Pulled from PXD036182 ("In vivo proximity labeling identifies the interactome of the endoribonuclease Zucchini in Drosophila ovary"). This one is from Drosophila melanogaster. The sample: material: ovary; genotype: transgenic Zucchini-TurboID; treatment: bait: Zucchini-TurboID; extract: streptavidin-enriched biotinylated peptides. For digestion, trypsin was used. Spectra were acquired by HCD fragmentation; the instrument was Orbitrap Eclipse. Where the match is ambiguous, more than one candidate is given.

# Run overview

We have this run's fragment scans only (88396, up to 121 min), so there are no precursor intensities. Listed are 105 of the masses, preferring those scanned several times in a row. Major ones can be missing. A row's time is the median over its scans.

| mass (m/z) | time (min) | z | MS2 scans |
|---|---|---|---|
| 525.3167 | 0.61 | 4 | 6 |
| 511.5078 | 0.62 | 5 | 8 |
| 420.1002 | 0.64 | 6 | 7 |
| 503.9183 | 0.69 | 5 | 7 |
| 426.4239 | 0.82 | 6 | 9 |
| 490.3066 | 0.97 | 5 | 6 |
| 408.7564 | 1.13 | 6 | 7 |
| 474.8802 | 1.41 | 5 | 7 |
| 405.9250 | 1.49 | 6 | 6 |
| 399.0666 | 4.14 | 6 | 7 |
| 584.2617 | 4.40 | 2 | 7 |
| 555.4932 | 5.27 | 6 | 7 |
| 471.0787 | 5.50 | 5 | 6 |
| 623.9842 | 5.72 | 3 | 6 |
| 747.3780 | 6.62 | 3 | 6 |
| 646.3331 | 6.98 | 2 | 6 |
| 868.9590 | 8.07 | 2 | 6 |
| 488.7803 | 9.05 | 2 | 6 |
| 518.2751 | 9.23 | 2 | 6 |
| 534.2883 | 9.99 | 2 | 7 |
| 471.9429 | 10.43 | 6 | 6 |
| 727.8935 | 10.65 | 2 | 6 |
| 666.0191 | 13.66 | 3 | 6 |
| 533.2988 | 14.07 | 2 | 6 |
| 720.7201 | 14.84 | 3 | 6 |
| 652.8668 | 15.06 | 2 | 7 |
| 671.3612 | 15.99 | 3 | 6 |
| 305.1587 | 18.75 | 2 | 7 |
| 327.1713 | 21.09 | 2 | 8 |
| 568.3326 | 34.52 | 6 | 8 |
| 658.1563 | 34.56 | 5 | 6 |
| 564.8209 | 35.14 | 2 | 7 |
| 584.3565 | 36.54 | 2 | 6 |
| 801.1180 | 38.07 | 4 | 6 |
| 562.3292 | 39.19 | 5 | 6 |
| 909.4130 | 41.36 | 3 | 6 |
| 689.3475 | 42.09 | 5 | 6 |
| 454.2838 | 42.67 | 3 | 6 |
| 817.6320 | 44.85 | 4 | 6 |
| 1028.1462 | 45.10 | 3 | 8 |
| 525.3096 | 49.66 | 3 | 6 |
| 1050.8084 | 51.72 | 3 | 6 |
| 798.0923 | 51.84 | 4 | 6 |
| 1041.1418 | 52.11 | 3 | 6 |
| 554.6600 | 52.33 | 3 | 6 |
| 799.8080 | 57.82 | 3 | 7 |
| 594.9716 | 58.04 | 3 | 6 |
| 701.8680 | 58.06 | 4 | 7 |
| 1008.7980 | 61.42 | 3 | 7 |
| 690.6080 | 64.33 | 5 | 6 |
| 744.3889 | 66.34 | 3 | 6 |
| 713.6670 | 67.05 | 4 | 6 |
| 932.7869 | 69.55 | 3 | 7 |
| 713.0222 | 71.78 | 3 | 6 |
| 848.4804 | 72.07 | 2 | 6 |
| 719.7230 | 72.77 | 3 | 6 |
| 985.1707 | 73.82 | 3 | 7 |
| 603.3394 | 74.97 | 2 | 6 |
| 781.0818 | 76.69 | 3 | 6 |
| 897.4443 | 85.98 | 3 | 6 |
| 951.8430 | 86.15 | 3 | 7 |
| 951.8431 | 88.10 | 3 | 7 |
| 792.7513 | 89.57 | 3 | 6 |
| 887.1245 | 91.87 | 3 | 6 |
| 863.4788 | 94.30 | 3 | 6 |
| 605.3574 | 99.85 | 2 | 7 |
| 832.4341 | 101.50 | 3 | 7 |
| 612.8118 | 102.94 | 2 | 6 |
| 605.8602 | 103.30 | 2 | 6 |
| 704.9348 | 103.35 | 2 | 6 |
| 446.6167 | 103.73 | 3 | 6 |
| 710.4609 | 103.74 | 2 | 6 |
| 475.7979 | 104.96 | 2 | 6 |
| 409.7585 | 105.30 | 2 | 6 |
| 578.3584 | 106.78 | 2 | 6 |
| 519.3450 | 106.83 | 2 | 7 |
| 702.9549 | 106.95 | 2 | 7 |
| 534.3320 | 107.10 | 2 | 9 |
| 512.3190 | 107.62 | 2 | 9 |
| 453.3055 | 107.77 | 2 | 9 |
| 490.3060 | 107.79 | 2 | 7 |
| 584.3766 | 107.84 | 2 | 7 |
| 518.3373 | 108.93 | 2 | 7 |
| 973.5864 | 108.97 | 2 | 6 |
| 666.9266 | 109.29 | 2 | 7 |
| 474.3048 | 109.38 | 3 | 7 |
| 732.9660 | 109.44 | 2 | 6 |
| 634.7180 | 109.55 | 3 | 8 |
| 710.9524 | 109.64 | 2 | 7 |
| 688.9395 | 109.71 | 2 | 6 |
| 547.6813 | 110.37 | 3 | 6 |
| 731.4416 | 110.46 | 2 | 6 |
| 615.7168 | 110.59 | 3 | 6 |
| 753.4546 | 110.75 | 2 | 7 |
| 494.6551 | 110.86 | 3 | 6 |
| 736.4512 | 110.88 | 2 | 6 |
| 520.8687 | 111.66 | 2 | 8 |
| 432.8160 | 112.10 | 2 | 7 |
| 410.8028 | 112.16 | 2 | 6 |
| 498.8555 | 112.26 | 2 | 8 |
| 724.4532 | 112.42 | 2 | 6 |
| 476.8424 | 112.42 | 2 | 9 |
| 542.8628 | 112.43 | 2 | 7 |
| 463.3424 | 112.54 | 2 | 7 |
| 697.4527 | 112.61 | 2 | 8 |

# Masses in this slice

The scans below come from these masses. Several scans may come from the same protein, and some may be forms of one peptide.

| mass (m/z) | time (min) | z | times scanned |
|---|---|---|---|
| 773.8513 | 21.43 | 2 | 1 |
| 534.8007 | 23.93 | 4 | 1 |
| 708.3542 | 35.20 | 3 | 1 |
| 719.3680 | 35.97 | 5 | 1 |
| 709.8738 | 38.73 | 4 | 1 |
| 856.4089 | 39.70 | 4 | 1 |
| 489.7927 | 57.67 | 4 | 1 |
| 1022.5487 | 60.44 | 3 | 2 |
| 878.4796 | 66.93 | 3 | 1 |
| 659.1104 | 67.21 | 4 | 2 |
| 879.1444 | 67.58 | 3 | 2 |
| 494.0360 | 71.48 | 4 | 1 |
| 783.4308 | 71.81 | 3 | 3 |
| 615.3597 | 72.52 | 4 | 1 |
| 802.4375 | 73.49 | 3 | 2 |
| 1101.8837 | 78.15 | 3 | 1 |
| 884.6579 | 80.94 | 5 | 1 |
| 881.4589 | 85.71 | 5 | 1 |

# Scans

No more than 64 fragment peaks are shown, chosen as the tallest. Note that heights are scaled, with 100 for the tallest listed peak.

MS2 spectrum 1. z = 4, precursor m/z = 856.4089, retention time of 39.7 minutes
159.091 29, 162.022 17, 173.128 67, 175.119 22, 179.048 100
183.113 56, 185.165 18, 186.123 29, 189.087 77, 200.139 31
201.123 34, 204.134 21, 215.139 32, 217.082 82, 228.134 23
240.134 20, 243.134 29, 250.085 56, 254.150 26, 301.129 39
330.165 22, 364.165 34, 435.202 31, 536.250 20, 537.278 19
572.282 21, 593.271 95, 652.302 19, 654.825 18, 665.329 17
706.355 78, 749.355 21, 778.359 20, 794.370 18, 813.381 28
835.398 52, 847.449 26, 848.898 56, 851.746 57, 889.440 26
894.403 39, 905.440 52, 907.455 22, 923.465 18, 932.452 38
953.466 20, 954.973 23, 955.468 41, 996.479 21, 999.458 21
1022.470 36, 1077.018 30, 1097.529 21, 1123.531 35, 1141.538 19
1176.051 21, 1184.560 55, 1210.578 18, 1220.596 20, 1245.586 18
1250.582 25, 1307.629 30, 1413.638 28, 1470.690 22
Rank 1: YHSLAPM(ox)YYRGAQAAIVVYDIQNQDSFQR picked at isotope +2 (prob. 0.90)
Interpreted peaks: 175.119 = y1 | 301.129 = b2 | 537.278 = y4 | 572.282 = b5 | 652.302 = y5 | 813.381 = b14^2 | 848.898 = b15^2 | 889.440 = y15-H2O^2 | 894.403 = y7 | 905.440 = b16^2 | 954.973 = b17^2 | 955.468 = b17^2 iso1 | 1022.470 = y8 | 1250.582 = y10 | 1413.638 = y11

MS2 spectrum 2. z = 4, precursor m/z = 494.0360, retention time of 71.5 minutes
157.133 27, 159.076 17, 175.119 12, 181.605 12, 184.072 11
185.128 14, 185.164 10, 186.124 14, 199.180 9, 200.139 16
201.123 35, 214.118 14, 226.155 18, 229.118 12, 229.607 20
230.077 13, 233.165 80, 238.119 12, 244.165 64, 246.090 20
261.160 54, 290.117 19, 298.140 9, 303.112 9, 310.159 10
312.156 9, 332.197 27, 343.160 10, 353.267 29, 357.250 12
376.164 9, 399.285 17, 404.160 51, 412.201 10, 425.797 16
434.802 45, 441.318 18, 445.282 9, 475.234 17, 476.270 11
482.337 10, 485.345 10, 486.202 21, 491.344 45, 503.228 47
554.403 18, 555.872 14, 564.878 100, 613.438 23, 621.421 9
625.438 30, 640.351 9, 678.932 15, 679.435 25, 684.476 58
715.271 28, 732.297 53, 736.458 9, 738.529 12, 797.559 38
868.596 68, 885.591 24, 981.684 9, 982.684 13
Rank 1: TGMNVNDIFLAIAKKLPK (prob. 0.99)
Interpreted peaks: 157.133 = internal-LA-CO | 159.076 = b2 | 185.128 = internal-LA | 186.124 = internal-NV-CO | 200.139 = internal-AK | 201.123 = internal-DI-CO | 214.118 = internal-NV | 226.155 = y2-H2O | 229.118 = internal-DI | 230.077 = internal-ND | 233.165 = internal-IF-CO | 244.165 = y2 | 246.090 = internal-MN | 261.160 = internal-IF | 290.117 = b3 | 303.112 = internal-GMN | 332.197 = internal-FLA | 343.160 = internal-NDI | 357.250 = y3 | 376.164 = a4 | 399.285 = y7^2 | 404.160 = b4 | 434.802 = y8^2 | 441.318 = internal-IAKK | 445.282 = internal-IFLA | 475.234 = a5 | 485.345 = y4 | 486.202 = b5-NH3 | 491.344 = y9^2 | 503.228 = b5 | 564.878 = y10^2 | 613.438 = y5 | 621.421 = y11^2 | 678.932 = y12^2 | 684.476 = y6 | 715.271 = b7-NH3 | 732.297 = b7 | 797.559 = y7 | 868.596 = y8 | 981.684 = y9

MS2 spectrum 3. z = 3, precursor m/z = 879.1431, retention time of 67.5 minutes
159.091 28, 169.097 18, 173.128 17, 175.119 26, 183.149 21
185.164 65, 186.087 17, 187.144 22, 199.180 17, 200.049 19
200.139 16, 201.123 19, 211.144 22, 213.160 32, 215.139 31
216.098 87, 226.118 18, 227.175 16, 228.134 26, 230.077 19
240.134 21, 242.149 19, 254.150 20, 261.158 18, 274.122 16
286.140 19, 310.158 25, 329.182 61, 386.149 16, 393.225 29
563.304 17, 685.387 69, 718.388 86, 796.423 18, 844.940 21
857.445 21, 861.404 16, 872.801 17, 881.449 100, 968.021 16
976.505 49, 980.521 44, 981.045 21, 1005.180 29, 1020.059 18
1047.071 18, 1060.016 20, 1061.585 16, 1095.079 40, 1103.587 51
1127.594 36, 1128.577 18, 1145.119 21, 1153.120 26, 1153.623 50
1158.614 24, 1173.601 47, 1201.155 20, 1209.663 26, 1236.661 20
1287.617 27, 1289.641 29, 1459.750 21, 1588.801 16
Rank 1: SQLVNMSTVLTRAVSIVYPNRER picked at isotope +2 (prob. 0.85)
Interpreted peaks: 175.119 = y1 | 216.098 = b2 | 329.182 = b3 | 861.404 = b8 | 872.801 = precursor-NH3^3 | 981.045 = y17^2 | 1095.079 = y19-NH3^2 | 1103.587 = y19^2 | 1153.120 = y20^2 | 1153.623 = y20^2 iso1 | 1201.155 = y21-NH3^2 | 1209.663 = y21^2

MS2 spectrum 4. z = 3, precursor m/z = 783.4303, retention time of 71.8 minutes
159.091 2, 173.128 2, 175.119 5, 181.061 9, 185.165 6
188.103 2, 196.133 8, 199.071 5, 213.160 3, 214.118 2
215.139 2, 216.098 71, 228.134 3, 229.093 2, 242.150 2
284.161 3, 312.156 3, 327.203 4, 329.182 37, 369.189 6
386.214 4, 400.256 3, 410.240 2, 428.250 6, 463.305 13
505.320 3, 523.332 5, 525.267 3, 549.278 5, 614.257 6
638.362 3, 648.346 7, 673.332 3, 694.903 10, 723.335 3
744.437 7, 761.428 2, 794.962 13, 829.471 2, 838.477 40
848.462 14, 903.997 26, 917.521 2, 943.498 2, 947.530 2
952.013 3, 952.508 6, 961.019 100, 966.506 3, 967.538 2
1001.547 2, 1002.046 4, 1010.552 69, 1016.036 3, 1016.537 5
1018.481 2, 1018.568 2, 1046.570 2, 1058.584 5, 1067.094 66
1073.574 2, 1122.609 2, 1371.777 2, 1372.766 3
Rank 1: SQLVNMSTVLTRAVSIVYPNR (prob. 0.99)
Interpreted peaks: 175.119 = y1 | 185.165 = internal-LV-CO | 188.103 = a2 | 199.071 = b2-NH3 | 213.160 = internal-LV | 214.118 = internal-VN | 215.139 = internal-LT | 216.098 = b2 | 242.150 = internal-QL | 312.156 = b3-NH3 | 327.203 = internal-LVN | 329.182 = b3 | 369.189 = y3-NH3 | 386.214 = y3 | 400.256 = a4 | 410.240 = b4-H2O | 428.250 = b4 | 525.267 = b5-NH3 | 549.278 = y4 | 638.362 = y11^2 | 648.346 = y5 | 673.332 = b6 | 694.903 = y12^2 | 744.437 = y13^2 | 761.428 = y6 | 794.962 = y14^2 | 829.471 = y15-H2O^2 | 838.477 = y15^2 | 848.462 = y7 | 903.997 = y16^2 | 947.530 = y8 | 952.013 = y17-H2O^2 | 952.508 = y17-NH3^2 | 961.019 = y17^2 | 1001.547 = y9-NH3 | 1002.046 = y18-NH3^2 | 1010.552 = y18^2 | 1018.568 = y9 | 1058.584 = y19-NH3^2 | 1067.094 = y19^2 | 1073.574 = b10 | 1122.609 = y20-NH3^2 | 1371.777 = y12-NH3

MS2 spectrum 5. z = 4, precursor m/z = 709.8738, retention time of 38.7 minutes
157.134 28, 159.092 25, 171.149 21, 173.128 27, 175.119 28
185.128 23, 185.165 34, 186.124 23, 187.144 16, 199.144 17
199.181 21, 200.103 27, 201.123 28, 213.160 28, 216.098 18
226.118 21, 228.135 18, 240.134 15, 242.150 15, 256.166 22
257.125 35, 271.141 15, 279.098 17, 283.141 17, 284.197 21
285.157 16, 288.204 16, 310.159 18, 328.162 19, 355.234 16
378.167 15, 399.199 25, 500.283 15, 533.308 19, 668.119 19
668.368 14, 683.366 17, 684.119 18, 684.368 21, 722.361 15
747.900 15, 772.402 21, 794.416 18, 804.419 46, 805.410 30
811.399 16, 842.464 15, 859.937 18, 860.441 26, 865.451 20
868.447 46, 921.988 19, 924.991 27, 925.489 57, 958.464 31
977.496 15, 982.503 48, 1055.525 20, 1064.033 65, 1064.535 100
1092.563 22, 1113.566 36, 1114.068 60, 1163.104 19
Rank 1: GAQAAIVVYDIQNQDSFQRAKTWVK (prob. 0.99)
Interpreted peaks: 159.092 = imm(W) | 256.166 = internal-AAI | 257.125 = b3 | 271.141 = internal-AQA | 284.197 = internal-AIV | 328.162 = b4 | 355.234 = internal-AAIV | 378.167 = internal-VYD | 399.199 = b5 | 533.308 = y4 | 683.366 = y11^2 | 804.419 = y13^2 | 859.937 = y14-NH3^2 | 860.441 = y14-NH3^2 iso1 | 868.447 = y14^2 | 924.991 = y15^2 | 925.489 = y15^2 iso1 | 982.503 = y16^2 | 1055.525 = y17-NH3^2 | 1064.033 = y17^2 | 1064.535 = y17^2 iso1 | 1113.566 = y18^2 | 1114.068 = y18^2 iso1 | 1163.104 = y19^2

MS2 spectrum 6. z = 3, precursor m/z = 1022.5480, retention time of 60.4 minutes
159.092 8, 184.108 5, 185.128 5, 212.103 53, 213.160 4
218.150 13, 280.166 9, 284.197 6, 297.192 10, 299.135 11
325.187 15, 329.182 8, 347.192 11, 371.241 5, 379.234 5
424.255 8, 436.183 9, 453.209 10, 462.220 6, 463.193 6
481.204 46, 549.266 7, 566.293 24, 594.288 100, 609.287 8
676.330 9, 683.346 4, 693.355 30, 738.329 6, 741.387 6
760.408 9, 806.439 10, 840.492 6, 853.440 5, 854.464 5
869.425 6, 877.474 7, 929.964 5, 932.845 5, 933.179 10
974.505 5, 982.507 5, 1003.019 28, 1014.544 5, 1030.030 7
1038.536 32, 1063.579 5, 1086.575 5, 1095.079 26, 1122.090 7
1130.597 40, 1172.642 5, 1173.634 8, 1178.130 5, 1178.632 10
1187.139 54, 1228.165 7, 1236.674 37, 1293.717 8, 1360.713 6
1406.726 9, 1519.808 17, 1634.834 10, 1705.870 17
Rank 1: (pyro)-QASPNIVIALAGNKADLSNIRVVEFDEAK (prob. 0.99)
Interpreted peaks: 184.108 = internal-PN-CO | 185.128 = internal-IA | 212.103 = internal-PN | 213.160 = internal-IV | 218.150 = y2 | 284.197 = internal-VIA | 299.135 = internal-SPN | 325.187 = internal-PNI | 329.182 = y3-H2O | 347.192 = y3 | 424.255 = internal-PNIV | 453.209 = a5 | 462.220 = y4 | 463.193 = b5-H2O | 481.204 = b5 | 566.293 = a6 | 594.288 = b6 | 609.287 = y5 | 676.330 = b7-NH3 | 693.355 = b7 | 738.329 = y6 | 760.408 = y13^2 | 806.439 = b8 | 853.440 = y15^2 | 877.474 = b9 | 932.845 = y26^3 | 933.179 = y26^3 iso1 | 974.505 = y17^2 | 1003.019 = y18^2 | 1030.030 = y19-NH3^2 | 1038.536 = y19^2 | 1086.575 = y20-NH3^2 | 1095.079 = y20^2 | 1122.090 = y21-NH3^2 | 1130.597 = y21^2 | 1178.130 = y22-H2O^2 | 1178.632 = y22-NH3^2 | 1187.139 = y22^2 | 1228.165 = y23-NH3^2 | 1236.674 = y23^2 | 1406.726 = y12 | 1519.808 = y13 | 1634.834 = y14 | 1705.870 = y15

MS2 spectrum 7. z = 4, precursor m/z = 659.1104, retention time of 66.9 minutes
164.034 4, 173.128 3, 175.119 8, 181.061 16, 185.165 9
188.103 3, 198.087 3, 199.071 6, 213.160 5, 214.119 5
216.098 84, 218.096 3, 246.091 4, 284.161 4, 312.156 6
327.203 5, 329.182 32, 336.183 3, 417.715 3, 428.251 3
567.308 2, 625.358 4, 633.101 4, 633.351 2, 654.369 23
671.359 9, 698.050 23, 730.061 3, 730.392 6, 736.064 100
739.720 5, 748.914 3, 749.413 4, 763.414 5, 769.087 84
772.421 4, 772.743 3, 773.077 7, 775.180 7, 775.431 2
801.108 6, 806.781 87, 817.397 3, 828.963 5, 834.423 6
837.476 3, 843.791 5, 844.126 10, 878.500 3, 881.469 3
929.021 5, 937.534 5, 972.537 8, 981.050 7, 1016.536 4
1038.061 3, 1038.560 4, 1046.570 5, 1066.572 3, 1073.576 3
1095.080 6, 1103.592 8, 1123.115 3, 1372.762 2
Relative to scan 4, this peptide measures about 285.14 Da heavier. The peaks in common include scan 4's b2, b3, b4, b10 and y1. Shifted by that mass, divided by the ion's charge: that scan's y3 to 671.359 (y5 here), y4 to 834.423 (y6 here), y6 to 1046.570 (y8 here), y12^2 to 837.476 (y14^2 here), y14^2 to 937.534 (y16^2 here).
Rank 1: SQLVNMSTVLTRAVSIVYPNRER (prob. 0.99)
Interpreted peaks: 175.119 = y1 | 185.165 = internal-LV-CO | 188.103 = a2 | 198.087 = b2-H2O | 199.071 = b2-NH3 | 213.160 = internal-LV | 214.119 = internal-VN | 216.098 = b2 | 218.096 = internal-NM-CO | 246.091 = internal-NM | 312.156 = b3-NH3 | 327.203 = internal-LVN | 329.182 = b3 | 336.183 = y5^2 | 417.715 = y6^2 | 428.251 = b4 | 567.308 = y9^2 | 625.358 = y16^3 | 654.369 = y17^3 | 671.359 = y5 | 698.050 = y18^3 | 736.064 = y19^3 | 769.087 = y20^3 | 772.421 = y13-NH3^2 | 806.781 = y21^3 | 817.397 = y6-NH3 | 828.963 = y14-NH3^2 | 834.423 = y6 | 837.476 = y14^2 | 878.500 = y15-NH3^2 | 929.021 = y16-NH3^2 | 937.534 = y16^2 | 972.537 = y17-NH3^2 | 981.050 = y17^2 | 1038.061 = y18-NH3^2 | 1038.560 = y18-NH3^2 iso1 | 1046.570 = y8 | 1073.576 = b10 | 1095.080 = y19-NH3^2 | 1103.592 = y19^2

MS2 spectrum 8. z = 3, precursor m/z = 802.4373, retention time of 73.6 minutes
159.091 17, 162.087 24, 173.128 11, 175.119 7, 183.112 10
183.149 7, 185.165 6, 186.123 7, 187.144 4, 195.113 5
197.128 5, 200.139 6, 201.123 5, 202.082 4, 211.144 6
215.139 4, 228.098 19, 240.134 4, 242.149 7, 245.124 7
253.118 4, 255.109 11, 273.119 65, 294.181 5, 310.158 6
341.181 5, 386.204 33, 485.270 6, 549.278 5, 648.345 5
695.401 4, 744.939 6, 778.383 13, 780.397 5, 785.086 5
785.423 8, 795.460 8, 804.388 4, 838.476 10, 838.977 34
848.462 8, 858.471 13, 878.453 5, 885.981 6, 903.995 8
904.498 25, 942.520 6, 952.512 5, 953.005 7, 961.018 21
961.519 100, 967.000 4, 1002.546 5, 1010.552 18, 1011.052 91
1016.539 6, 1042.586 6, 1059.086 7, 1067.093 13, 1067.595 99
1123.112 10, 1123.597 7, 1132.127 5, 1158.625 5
Against scan 4, this peptide measures about 57.02 Da heavier. Recurring here: that scan's y1, y4, y5, y7, y15^2, y16^2, y17^2 and y19^2. Shifted by that mass: scan 4's b2 to 273.119, b3 to 386.204, b4 to 485.270.
Rank 1: (cam)-SQLVNMSTVLTRAVSIVYPNR (prob. 0.65)
Interpreted peaks: 175.119 = y1 | 245.124 = a2 | 255.109 = b2-H2O | 273.119 = b2 | 386.204 = b3 | 485.270 = b4 | 549.278 = y4 | 648.345 = y5 | 838.476 = y15^2 | 848.462 = y7 | 903.995 = y16^2 | 952.512 = y17-NH3^2 | 953.005 = y17-NH3^2 iso1 | 961.018 = y17^2 | 1010.552 = b18^2 | 1067.093 = y19^2

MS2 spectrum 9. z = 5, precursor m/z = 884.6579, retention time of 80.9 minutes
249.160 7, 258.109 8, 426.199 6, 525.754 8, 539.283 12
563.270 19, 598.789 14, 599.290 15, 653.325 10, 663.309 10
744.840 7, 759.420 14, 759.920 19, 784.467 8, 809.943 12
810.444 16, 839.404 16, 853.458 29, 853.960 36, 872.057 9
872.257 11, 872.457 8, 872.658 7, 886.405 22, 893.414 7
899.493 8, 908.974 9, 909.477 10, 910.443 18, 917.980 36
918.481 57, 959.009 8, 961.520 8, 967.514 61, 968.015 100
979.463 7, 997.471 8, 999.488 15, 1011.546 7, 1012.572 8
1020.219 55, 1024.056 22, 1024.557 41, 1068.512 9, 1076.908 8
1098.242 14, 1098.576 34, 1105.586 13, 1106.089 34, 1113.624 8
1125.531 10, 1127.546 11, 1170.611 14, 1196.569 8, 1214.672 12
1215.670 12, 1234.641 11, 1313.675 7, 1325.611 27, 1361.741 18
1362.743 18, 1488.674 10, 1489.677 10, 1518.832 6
Rank 1: EYRPDGPALQSMPSEQIRSQLVNM(ox)STVLTRAVSIVYPNR (prob. 0.35); alternatively EYRPDGPALQSM(ox)PSEQIRSQLVNMSTVLTRAVSIVYPNR (prob. 0.20)
Interpreted peaks for the first candidate: 598.789 = b11-H2O^2 | 599.290 = b11-H2O^2 iso1 | 886.405 = b8 | 999.488 = b9 | 1098.242 = y29^3 | 1098.576 = y29^3 iso1 | 1127.546 = b10 | 1196.569 = b11-H2O | 1234.641 = y33^3

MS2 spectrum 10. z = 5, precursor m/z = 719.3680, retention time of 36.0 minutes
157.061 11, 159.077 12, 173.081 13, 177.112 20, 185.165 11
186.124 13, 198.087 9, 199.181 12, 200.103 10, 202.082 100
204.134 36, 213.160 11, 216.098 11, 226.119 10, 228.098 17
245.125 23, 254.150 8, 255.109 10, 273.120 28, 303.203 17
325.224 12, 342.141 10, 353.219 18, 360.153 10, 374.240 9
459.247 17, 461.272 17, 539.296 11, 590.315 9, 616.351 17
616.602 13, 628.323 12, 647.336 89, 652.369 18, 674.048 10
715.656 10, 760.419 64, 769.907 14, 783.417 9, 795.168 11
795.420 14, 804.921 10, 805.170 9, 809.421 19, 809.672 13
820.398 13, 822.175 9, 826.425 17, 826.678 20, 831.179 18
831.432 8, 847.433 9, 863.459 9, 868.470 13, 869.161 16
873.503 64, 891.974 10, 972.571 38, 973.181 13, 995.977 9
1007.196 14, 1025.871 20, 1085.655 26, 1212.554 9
Rank 1: SGGASGTGTAQRPNGTSQNKSC(cam)QFKLVLLGESAVGK (prob. 0.90)
Interpreted peaks: 159.077 = internal-AS | 185.165 = internal-LV-CO | 186.124 = y2-H2O | 198.087 = internal-SQ-H2O | 200.103 = internal-AQ | 202.082 = b3 | 204.134 = y2 | 213.160 = internal-LV | 216.098 = internal-SQ | 245.125 = a4 | 255.109 = b4-H2O | 273.120 = b4 | 303.203 = y3 | 342.141 = b5-H2O | 360.153 = b5 | 374.240 = y4 | 461.272 = y5 | 590.315 = y6 | 647.336 = y7 | 760.419 = y8 | 868.470 = y16^2 | 873.503 = y9 | 972.571 = y10 | 973.181 = y27^3 | 1025.871 = y29^3 | 1085.655 = y11

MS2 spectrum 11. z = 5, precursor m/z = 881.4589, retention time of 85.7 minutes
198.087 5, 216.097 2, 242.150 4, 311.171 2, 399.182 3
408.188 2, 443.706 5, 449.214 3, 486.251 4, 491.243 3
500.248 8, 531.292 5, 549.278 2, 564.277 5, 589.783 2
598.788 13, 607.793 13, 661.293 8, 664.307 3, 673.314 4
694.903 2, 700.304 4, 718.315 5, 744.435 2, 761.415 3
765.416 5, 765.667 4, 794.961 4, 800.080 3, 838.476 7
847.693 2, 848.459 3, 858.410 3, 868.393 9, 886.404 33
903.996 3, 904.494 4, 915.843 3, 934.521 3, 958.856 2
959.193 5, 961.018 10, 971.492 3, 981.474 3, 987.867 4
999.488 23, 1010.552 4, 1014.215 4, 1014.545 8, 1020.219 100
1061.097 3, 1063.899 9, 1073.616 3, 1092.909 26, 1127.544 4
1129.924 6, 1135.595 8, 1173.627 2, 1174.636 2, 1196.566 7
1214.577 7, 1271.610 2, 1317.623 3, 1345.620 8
Relative to scan 4, the neutral mass is about 2054.99 Da heavier. The peaks in common include that scan's y7, y12^2, y13^2, y14^2, y15^2, y16^2, y17^2 and y18^2.
Rank 1: EYRPDGPALQSMPSEQIRSQLVNMSTVLTRAVSIVYPNR (prob. 0.99)
Interpreted peaks: 198.087 = internal-QS-H2O | 216.097 = internal-QS | 242.150 = internal-LQ | 399.182 = b7-H2O^2 | 408.188 = b7^2 | 443.706 = b8^2 | 449.214 = b3 | 491.243 = b9-H2O^2 | 500.248 = b9^2 | 549.278 = y4 | 564.277 = b10^2 | 598.788 = b11-H2O^2 | 607.793 = b11^2 | 661.293 = b5 | 664.307 = b12-H2O^2 | 673.314 = b12^2 | 694.903 = y12^2 | 700.304 = b6-H2O | 718.315 = b6 | 744.435 = y13^2 | 794.961 = y14^2 | 838.476 = y15^2 | 848.459 = y7 | 858.410 = a8 | 868.393 = b8-H2O | 886.404 = b8 | 903.996 = y16^2 | 904.494 = y16^2 iso1 | 915.843 = y24^3 | 958.856 = y25^3 | 959.193 = y25^3 iso1 | 961.018 = y17^2 | 971.492 = a9 | 981.474 = b9-H2O | 987.867 = y26^3 | 999.488 = b9 | 1010.552 = y18^2 | 1020.219 = y27^3 | 1063.899 = y28^3 | 1092.909 = y29^3 | 1127.544 = b10 | 1135.595 = y30^3 | 1174.636 = y21^2 | 1196.566 = b11-H2O | 1214.577 = b11 | 1317.623 = a12 | 1345.620 = b12

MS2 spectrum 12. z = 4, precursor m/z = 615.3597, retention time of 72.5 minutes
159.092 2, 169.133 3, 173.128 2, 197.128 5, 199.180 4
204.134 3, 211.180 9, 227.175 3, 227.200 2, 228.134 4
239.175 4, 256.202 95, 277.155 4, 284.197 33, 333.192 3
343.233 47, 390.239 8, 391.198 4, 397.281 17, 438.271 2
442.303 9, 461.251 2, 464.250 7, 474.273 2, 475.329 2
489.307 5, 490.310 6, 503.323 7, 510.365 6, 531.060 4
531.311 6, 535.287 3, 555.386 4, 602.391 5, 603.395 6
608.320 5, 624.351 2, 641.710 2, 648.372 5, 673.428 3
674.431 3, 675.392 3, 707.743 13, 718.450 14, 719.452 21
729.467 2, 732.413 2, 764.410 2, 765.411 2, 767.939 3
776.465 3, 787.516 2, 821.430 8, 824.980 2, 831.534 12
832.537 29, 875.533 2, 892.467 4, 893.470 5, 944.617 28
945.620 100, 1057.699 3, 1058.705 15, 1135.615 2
Rank 1: (pyro)-QLLPTFKIAKSIMEVKLAPYGK (prob. 0.90)
Interpreted peaks: 197.128 = a2 | 204.134 = y2 | 438.271 = y8^2 | 464.250 = y4 | 531.060 = y19^4 | 531.311 = y19^4 iso1 | 535.287 = y5 | 641.710 = y17^3 | 648.372 = y6 | 675.392 = y18^3 | 707.743 = y19^3 | 732.413 = y13^2 | 767.939 = y14^2 | 776.465 = y7 | 875.533 = y8 | 1135.615 = y10
Probable co-eluting peptide: INYLIGGFAAGGVFGAWK/3 at m/z 614.33, with 228.134 = b2 | 333.192 = y2 | 391.198 = b3 | 461.251 = y4 | 608.320 = y5 | 764.410 = y7 | 821.430 = y8 | 892.467 = y9

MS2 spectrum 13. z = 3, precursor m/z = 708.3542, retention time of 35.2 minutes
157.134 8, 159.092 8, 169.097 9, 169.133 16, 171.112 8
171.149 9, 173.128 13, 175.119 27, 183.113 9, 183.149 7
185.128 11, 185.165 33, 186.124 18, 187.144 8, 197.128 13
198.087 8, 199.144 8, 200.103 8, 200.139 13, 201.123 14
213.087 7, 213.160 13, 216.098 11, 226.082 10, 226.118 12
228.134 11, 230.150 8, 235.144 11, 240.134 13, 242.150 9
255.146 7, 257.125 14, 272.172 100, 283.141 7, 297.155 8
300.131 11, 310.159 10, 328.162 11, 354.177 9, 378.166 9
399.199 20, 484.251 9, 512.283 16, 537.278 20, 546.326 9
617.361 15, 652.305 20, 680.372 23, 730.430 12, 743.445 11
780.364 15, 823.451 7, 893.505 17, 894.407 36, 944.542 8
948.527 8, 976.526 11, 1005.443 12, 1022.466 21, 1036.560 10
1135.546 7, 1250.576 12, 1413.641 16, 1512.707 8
Compared with scan 5, this peptide measures about 713.43 Da lighter. Shared peaks include scan 5's b3, b4 and b5.
Rank 1: GAQAAIVVYDIQNQDSFQR (prob. 0.99)
Interpreted peaks: 175.119 = y1 | 257.125 = b3 | 328.162 = b4 | 378.166 = internal-VYD | 399.199 = b5 | 484.251 = internal-IQNQ | 512.283 = b6 | 537.278 = y4 | 652.305 = y5 | 780.364 = y6 | 894.407 = y7 | 1005.443 = y8-NH3 | 1022.466 = y8 | 1135.546 = y9 | 1250.576 = y10 | 1413.641 = y11 | 1512.707 = y12

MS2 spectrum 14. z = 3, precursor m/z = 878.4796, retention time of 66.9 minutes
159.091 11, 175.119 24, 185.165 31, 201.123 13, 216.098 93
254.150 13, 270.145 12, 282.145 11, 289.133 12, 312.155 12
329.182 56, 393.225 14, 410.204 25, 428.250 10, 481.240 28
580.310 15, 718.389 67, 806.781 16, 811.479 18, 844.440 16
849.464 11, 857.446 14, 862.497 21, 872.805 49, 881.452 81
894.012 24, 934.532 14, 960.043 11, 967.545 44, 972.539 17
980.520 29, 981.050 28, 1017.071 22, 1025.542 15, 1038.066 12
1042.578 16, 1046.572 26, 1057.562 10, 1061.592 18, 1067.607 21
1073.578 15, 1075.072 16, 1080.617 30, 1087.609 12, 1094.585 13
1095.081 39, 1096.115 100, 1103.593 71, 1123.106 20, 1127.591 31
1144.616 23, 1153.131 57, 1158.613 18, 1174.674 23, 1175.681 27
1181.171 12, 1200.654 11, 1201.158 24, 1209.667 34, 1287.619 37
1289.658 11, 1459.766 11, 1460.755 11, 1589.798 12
The same neutral mass as scan 7, at another charge and at about the same time. Shared peaks include scan 7's b2, b3, b4, y1, y8, y17^2, y19^2 and y21^3.
Rank 1: SQLVNMSTVLTRAVSIVYPNRER (prob. 0.90)
Interpreted peaks: 175.119 = y1 | 216.098 = b2 | 312.155 = b3-NH3 | 329.182 = b3 | 428.250 = b4 | 806.781 = y21^3 | 849.464 = y22^3 | 872.805 = precursor-NH3^3 | 972.539 = y17-NH3^2 | 981.050 = y17^2 | 1038.066 = y18-NH3^2 | 1046.572 = y8 | 1094.585 = y19-H2O^2 | 1095.081 = y19-NH3^2 | 1103.593 = y19^2 | 1144.616 = y20-NH3^2 | 1153.131 = y20^2 | 1200.654 = y21-H2O^2 | 1201.158 = y21-NH3^2 | 1209.667 = y21^2

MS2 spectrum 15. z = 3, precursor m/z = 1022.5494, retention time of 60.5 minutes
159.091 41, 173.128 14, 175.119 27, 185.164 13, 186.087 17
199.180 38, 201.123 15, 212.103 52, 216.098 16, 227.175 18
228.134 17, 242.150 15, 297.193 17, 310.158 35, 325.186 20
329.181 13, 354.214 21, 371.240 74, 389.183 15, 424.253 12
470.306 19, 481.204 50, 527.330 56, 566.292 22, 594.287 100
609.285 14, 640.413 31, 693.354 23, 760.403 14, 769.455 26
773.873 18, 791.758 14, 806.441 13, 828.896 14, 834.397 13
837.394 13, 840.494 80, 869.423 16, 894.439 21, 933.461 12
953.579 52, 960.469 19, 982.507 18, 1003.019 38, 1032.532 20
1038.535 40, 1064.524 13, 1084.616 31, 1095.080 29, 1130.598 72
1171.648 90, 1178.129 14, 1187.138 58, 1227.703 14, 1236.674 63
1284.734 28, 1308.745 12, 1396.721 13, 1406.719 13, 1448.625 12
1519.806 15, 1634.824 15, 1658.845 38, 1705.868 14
The same precursor as scan 6 and at about the same time. Shared peaks include scan 6's y14, y15, y18^2, y19^2, y20^2, y21^2, y22^2 and y23^2.
Rank 1: (pyro)-QASPNIVIALAGNKADLSNIRVVEFDEAK (prob. 0.90)
Interpreted peaks: 201.123 = y2-NH3 | 242.150 = internal-LAG | 325.186 = internal-PNI | 329.181 = y3-H2O | 424.253 = internal-PNIV | 481.204 = b5 | 566.292 = a6 | 594.287 = b6 | 609.285 = y5 | 693.354 = b7 | 760.403 = y13^2 | 806.441 = b8 | 837.394 = y7 | 1003.019 = y18^2 | 1038.535 = y19^2 | 1095.080 = y20^2 | 1130.598 = y21^2 | 1178.129 = y22-H2O^2 | 1187.138 = y22^2 | 1236.674 = y23^2 | 1406.719 = y12 | 1519.806 = y13 | 1634.824 = y14 | 1705.868 = y15

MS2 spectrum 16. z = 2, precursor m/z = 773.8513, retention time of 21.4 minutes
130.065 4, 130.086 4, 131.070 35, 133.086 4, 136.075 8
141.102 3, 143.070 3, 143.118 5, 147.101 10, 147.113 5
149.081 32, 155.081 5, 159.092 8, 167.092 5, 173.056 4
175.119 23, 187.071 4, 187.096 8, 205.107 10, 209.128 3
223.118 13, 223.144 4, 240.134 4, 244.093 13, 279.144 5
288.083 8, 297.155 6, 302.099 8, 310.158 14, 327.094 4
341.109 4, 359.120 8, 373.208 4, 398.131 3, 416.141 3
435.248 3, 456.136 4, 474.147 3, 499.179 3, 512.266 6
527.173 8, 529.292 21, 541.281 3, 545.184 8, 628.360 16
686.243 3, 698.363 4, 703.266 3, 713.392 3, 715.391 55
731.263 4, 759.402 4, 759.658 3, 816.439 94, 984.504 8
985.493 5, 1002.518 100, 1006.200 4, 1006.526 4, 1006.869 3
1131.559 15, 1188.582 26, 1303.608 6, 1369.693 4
Rank 1: AGDDGEWTSVK(bio)R (prob. 0.90)
Interpreted peaks: 159.092 = imm(W) | 173.056 = internal-GD | 175.119 = y1 | 187.071 = internal-GE | 244.093 = b3 | 288.083 = internal-GDD | 302.099 = internal-DGE | 341.109 = b4-H2O | 359.120 = b4 | 398.131 = b5-H2O | 416.141 = b5 | 512.266 = y2-NH3 | 527.173 = b6-H2O | 529.292 = y2 | 541.281 = internal-SVK(bio) | 545.184 = b6 | 628.360 = y3 | 698.363 = y4-NH3 | 703.266 = a7 | 715.391 = y4 | 731.263 = b7 | 816.439 = y5 | 984.504 = y6-H2O | 985.493 = y6-NH3 | 1002.518 = y6 | 1131.559 = y7 | 1188.582 = y8 | 1303.608 = y9

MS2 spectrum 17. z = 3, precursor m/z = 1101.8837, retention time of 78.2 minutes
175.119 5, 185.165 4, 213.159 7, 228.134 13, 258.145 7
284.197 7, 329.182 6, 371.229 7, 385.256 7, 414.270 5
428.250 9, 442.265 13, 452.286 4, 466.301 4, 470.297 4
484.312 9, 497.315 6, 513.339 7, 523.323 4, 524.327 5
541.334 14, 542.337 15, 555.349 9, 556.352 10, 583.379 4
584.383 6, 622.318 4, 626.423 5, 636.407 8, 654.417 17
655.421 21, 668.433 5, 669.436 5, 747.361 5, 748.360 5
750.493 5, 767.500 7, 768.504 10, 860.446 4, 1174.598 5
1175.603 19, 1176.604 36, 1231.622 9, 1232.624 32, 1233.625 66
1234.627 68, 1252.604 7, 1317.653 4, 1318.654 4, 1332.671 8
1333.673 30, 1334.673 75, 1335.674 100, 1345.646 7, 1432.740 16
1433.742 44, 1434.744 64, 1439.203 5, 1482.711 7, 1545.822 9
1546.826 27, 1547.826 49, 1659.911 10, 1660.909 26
Rank 1: LNLSSVTEESSFQAFLRTAELAGTEFQAEK (prob. 0.60)
Interpreted peaks: 228.134 = b2 | 258.145 = y2-H2O | 329.182 = y3-H2O | 428.250 = b4 | 622.318 = y5 | 1332.671 = b25-H2O^2 | 1345.646 = y24^2

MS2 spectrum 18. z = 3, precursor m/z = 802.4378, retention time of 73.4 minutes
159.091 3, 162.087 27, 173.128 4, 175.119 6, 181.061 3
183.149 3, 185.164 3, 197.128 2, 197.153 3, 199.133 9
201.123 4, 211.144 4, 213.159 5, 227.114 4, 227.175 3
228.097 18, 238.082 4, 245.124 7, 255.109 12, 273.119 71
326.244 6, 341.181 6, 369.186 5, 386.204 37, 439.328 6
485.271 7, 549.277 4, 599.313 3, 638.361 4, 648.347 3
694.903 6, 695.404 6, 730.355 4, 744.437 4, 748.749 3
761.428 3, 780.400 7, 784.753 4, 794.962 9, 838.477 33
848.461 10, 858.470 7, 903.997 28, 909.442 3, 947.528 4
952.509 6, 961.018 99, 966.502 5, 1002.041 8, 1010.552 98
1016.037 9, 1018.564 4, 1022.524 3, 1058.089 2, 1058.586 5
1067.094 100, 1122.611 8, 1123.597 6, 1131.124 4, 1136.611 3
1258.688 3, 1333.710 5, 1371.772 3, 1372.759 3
Relative to scan 4, the neutral mass is about 57.02 Da heavier. Recurring here: scan 4's y11^2, y12^2, y13^2, y14^2, y15^2, y16^2, y17^2 and y19^2. Moved by the same mass: scan 4's b2 to 273.119, b3 to 386.204, b4 to 485.271, b6 to 730.355.
Rank 1: (cam)-SQLVNMSTVLTRAVSIVYPNR (prob. 0.90)
Interpreted peaks: 173.128 = internal-TV-CO | 175.119 = y1 | 185.164 = internal-LV-CO | 201.123 = internal-TV | 213.159 = internal-LV | 245.124 = a2 | 255.109 = b2-H2O | 273.119 = b2 | 369.186 = y3-NH3 | 386.204 = b3 | 485.271 = b4 | 549.277 = y4 | 599.313 = b5 | 638.361 = y11^2 | 648.347 = y5 | 694.903 = y12^2 | 695.404 = y12^2 iso1 | 730.355 = b6 | 744.437 = y13^2 | 761.428 = y6 | 794.962 = y14^2 | 838.477 = y15^2 | 848.461 = y7 | 903.997 = y16^2 | 947.528 = y8 | 952.509 = y17-NH3^2 | 961.018 = y17^2 | 1002.041 = b18-NH3^2 | 1010.552 = b18^2 | 1018.564 = y9 | 1058.089 = y19-H2O^2 | 1058.586 = y19-NH3^2 | 1067.094 = y19^2 | 1122.611 = y20-NH3^2 | 1131.124 = y20^2 | 1258.688 = y11-NH3 | 1371.772 = y12-NH3

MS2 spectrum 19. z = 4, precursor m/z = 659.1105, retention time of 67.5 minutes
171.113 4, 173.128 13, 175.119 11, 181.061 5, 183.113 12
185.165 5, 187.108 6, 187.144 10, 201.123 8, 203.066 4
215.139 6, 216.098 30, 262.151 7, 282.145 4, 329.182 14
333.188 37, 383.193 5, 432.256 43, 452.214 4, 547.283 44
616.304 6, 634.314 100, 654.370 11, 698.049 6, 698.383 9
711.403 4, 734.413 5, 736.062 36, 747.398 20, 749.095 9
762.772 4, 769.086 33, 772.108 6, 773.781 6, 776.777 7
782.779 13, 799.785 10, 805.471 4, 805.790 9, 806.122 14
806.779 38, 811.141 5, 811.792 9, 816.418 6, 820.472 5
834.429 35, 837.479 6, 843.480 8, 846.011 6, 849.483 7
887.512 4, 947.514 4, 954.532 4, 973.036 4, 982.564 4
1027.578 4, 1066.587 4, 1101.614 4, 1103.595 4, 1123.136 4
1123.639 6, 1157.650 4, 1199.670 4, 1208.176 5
Same precursor as scan 7. The peaks in common include scan 7's y6, y14^2, y17^3, y18^3, y19^2, y19^3, y20^3 and y21^3.
Rank 1: SQLVNMSTVLTRAVSIVYPNRER (prob. 0.90)
Interpreted peaks: 175.119 = y1 | 216.098 = b2 | 329.182 = b3 | 654.370 = y17^3 | 698.049 = y18^3 | 698.383 = y18^3 iso1 | 736.062 = y19^3 | 769.086 = y20^3 | 806.779 = y21^3 | 816.418 = y6-H2O | 834.429 = y6 | 837.479 = y14^2 | 973.036 = b18-H2O^2 | 1103.595 = y19^2

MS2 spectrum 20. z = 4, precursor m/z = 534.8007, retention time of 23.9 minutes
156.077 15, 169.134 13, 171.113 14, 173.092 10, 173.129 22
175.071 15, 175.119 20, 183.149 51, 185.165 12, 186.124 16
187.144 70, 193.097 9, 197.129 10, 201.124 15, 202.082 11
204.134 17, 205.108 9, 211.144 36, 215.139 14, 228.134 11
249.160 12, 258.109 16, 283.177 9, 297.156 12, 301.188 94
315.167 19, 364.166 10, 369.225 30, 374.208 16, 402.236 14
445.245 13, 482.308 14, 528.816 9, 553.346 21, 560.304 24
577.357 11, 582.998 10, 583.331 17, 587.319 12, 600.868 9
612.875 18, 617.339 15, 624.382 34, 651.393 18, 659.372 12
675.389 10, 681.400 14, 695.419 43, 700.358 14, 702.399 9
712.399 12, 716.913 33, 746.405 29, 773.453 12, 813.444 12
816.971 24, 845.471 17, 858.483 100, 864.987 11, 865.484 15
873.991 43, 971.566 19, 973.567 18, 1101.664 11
Rank 1: SSTINSLMTVKKVSVSATPGK picked at isotope +1 (prob. 0.99)
Interpreted peaks: 173.092 = internal-AT | 173.129 = internal-SL-CO | 175.071 = b2 | 186.124 = y2-H2O | 187.144 = internal-TI-CO | 197.129 = internal-TI-H2O | 201.124 = internal-SL | 202.082 = internal-NS | 204.134 = y2 | 215.139 = internal-TI | 228.134 = y5-H2O^2 | 258.109 = b3-H2O | 283.177 = y3-H2O | 297.156 = internal-INS-H2O | 301.188 = y3 | 315.167 = internal-INS | 402.236 = y4 | 445.245 = internal-LMTV | 560.304 = y6 | 582.998 = y17^3 | 583.331 = y17^3 iso1 | 600.868 = y12^2 | 651.393 = y13^2 | 659.372 = y7 | 712.399 = precursor^3 | 716.913 = y14^2 | 746.405 = y8 | 773.453 = y15^2 | 816.971 = y16^2 | 845.471 = y9 | 864.987 = y17-H2O^2 | 865.484 = y17-NH3^2 | 873.991 = y17^2 | 973.567 = y10 | 1101.664 = y11

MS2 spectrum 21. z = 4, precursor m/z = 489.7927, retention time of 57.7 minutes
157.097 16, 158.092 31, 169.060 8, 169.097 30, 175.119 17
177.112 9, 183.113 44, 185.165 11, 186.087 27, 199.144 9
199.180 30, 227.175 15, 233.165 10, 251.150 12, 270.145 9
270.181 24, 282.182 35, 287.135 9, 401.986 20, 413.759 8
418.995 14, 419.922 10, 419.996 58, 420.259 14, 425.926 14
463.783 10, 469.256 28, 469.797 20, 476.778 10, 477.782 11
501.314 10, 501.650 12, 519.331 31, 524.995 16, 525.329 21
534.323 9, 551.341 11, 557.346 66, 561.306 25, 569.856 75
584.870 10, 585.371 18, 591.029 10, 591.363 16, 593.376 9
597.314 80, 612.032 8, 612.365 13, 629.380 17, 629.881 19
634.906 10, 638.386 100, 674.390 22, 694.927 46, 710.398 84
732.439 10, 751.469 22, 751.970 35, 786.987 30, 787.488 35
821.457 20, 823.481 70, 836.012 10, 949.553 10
Rank 1: NATPALLHTVVQALVRPR (prob. 0.99)
Interpreted peaks: 158.092 = a2 | 169.060 = b2-NH3 | 175.119 = y1 | 186.087 = b2 | 270.145 = internal-ATP | 282.182 = internal-PAL | 287.135 = b3 | 420.259 = y7^2 | 425.926 = y11^3 | 469.797 = y8^2 | 501.314 = y13^3 | 501.650 = y13^3 iso1 | 519.331 = y9^2 | 524.995 = y14^3 | 525.329 = y14^3 iso1 | 557.346 = y15^3 | 569.856 = y10^2 | 591.029 = y16^3 | 591.363 = y16^3 iso1 | 629.380 = y11-H2O^2 | 629.881 = y11-H2O^2 iso1 | 638.386 = y11^2 | 694.927 = y12^2 | 751.469 = y13^2 | 751.970 = y13^2 iso1 | 786.987 = y14^2 | 787.488 = y14^2 iso1

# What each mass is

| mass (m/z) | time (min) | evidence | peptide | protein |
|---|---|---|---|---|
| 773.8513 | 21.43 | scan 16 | AGDDGEWTSVK(bio)R | eIF3a |
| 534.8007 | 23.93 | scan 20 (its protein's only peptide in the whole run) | SSTINSLMTVKKVSVSATPGK picked at isotope +1 | Ns3 (rests on one peptide) |
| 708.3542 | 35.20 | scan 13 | GAQAAIVVYDIQNQDSFQR | Rab5 |
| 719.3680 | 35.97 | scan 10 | SGGASGTGTAQRPNGTSQNKSC(cam)QFKLVLLGESAVGK | Rab5 |
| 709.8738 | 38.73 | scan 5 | GAQAAIVVYDIQNQDSFQRAKTWVK | Rab5 |
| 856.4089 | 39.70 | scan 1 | YHSLAPM(ox)YYRGAQAAIVVYDIQNQDSFQR picked at isotope +2 | Rab5 |
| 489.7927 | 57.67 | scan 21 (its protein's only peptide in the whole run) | NATPALLHTVVQALVRPR | png (rests on one peptide) |
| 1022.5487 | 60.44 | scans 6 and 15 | (pyro)-QASPNIVIALAGNKADLSNIRVVEFDEAK | Rab5 |
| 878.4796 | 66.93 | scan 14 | SQLVNMSTVLTRAVSIVYPNRER | eIF3a |
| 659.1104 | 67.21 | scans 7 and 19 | SQLVNMSTVLTRAVSIVYPNRER | eIF3a |
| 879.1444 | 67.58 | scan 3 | SQLVNMSTVLTRAVSIVYPNRER picked at isotope +2 | eIF3a |
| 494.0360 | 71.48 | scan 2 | TGMNVNDIFLAIAKKLPK | Rab5 |
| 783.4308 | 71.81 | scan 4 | SQLVNMSTVLTRAVSIVYPNR | eIF3a |
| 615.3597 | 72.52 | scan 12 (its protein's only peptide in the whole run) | (pyro)-QLLPTFKIAKSIMEVKLAPYGK | Uncharacterized protein, isoform B (A0A0C4DHN2) (rests on one peptide) |
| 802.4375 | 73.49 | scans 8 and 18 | (cam)-SQLVNMSTVLTRAVSIVYPNR | eIF3a |
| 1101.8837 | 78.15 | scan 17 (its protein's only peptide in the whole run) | LNLSSVTEESSFQAFLRTAELAGTEFQAEK (uncertain) | Ns3, if the peptide is right (rests on one peptide) |
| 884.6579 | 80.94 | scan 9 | EYRPDGPALQSMPSEQIRSQLVNM(ox)STVLTRAVSIVYPNR (only a guess) | eIF3a, if the peptide is right |
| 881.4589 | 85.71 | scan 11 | EYRPDGPALQSMPSEQIRSQLVNMSTVLTRAVSIVYPNR | eIF3a |

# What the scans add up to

- Scans 1, 2, 5, 6, 10, 13 and 15: 6 peptides of Ras-related protein Rab5 (Rab5, Q9V3I2). These scans cover residues 7-42, 91-125, 130-158 and 175-192 of its 219 residues.
- Scans 3, 4, 7, 11, 14, 16, 18 and 19: 4 peptides of Eukaryotic translation initiation factor 3 subunit A (eIF3a, Q9VN25). These scans cover residues 506-546 and 1128-1139 of its 1140 residues. Scans 8 and 9 may belong here too.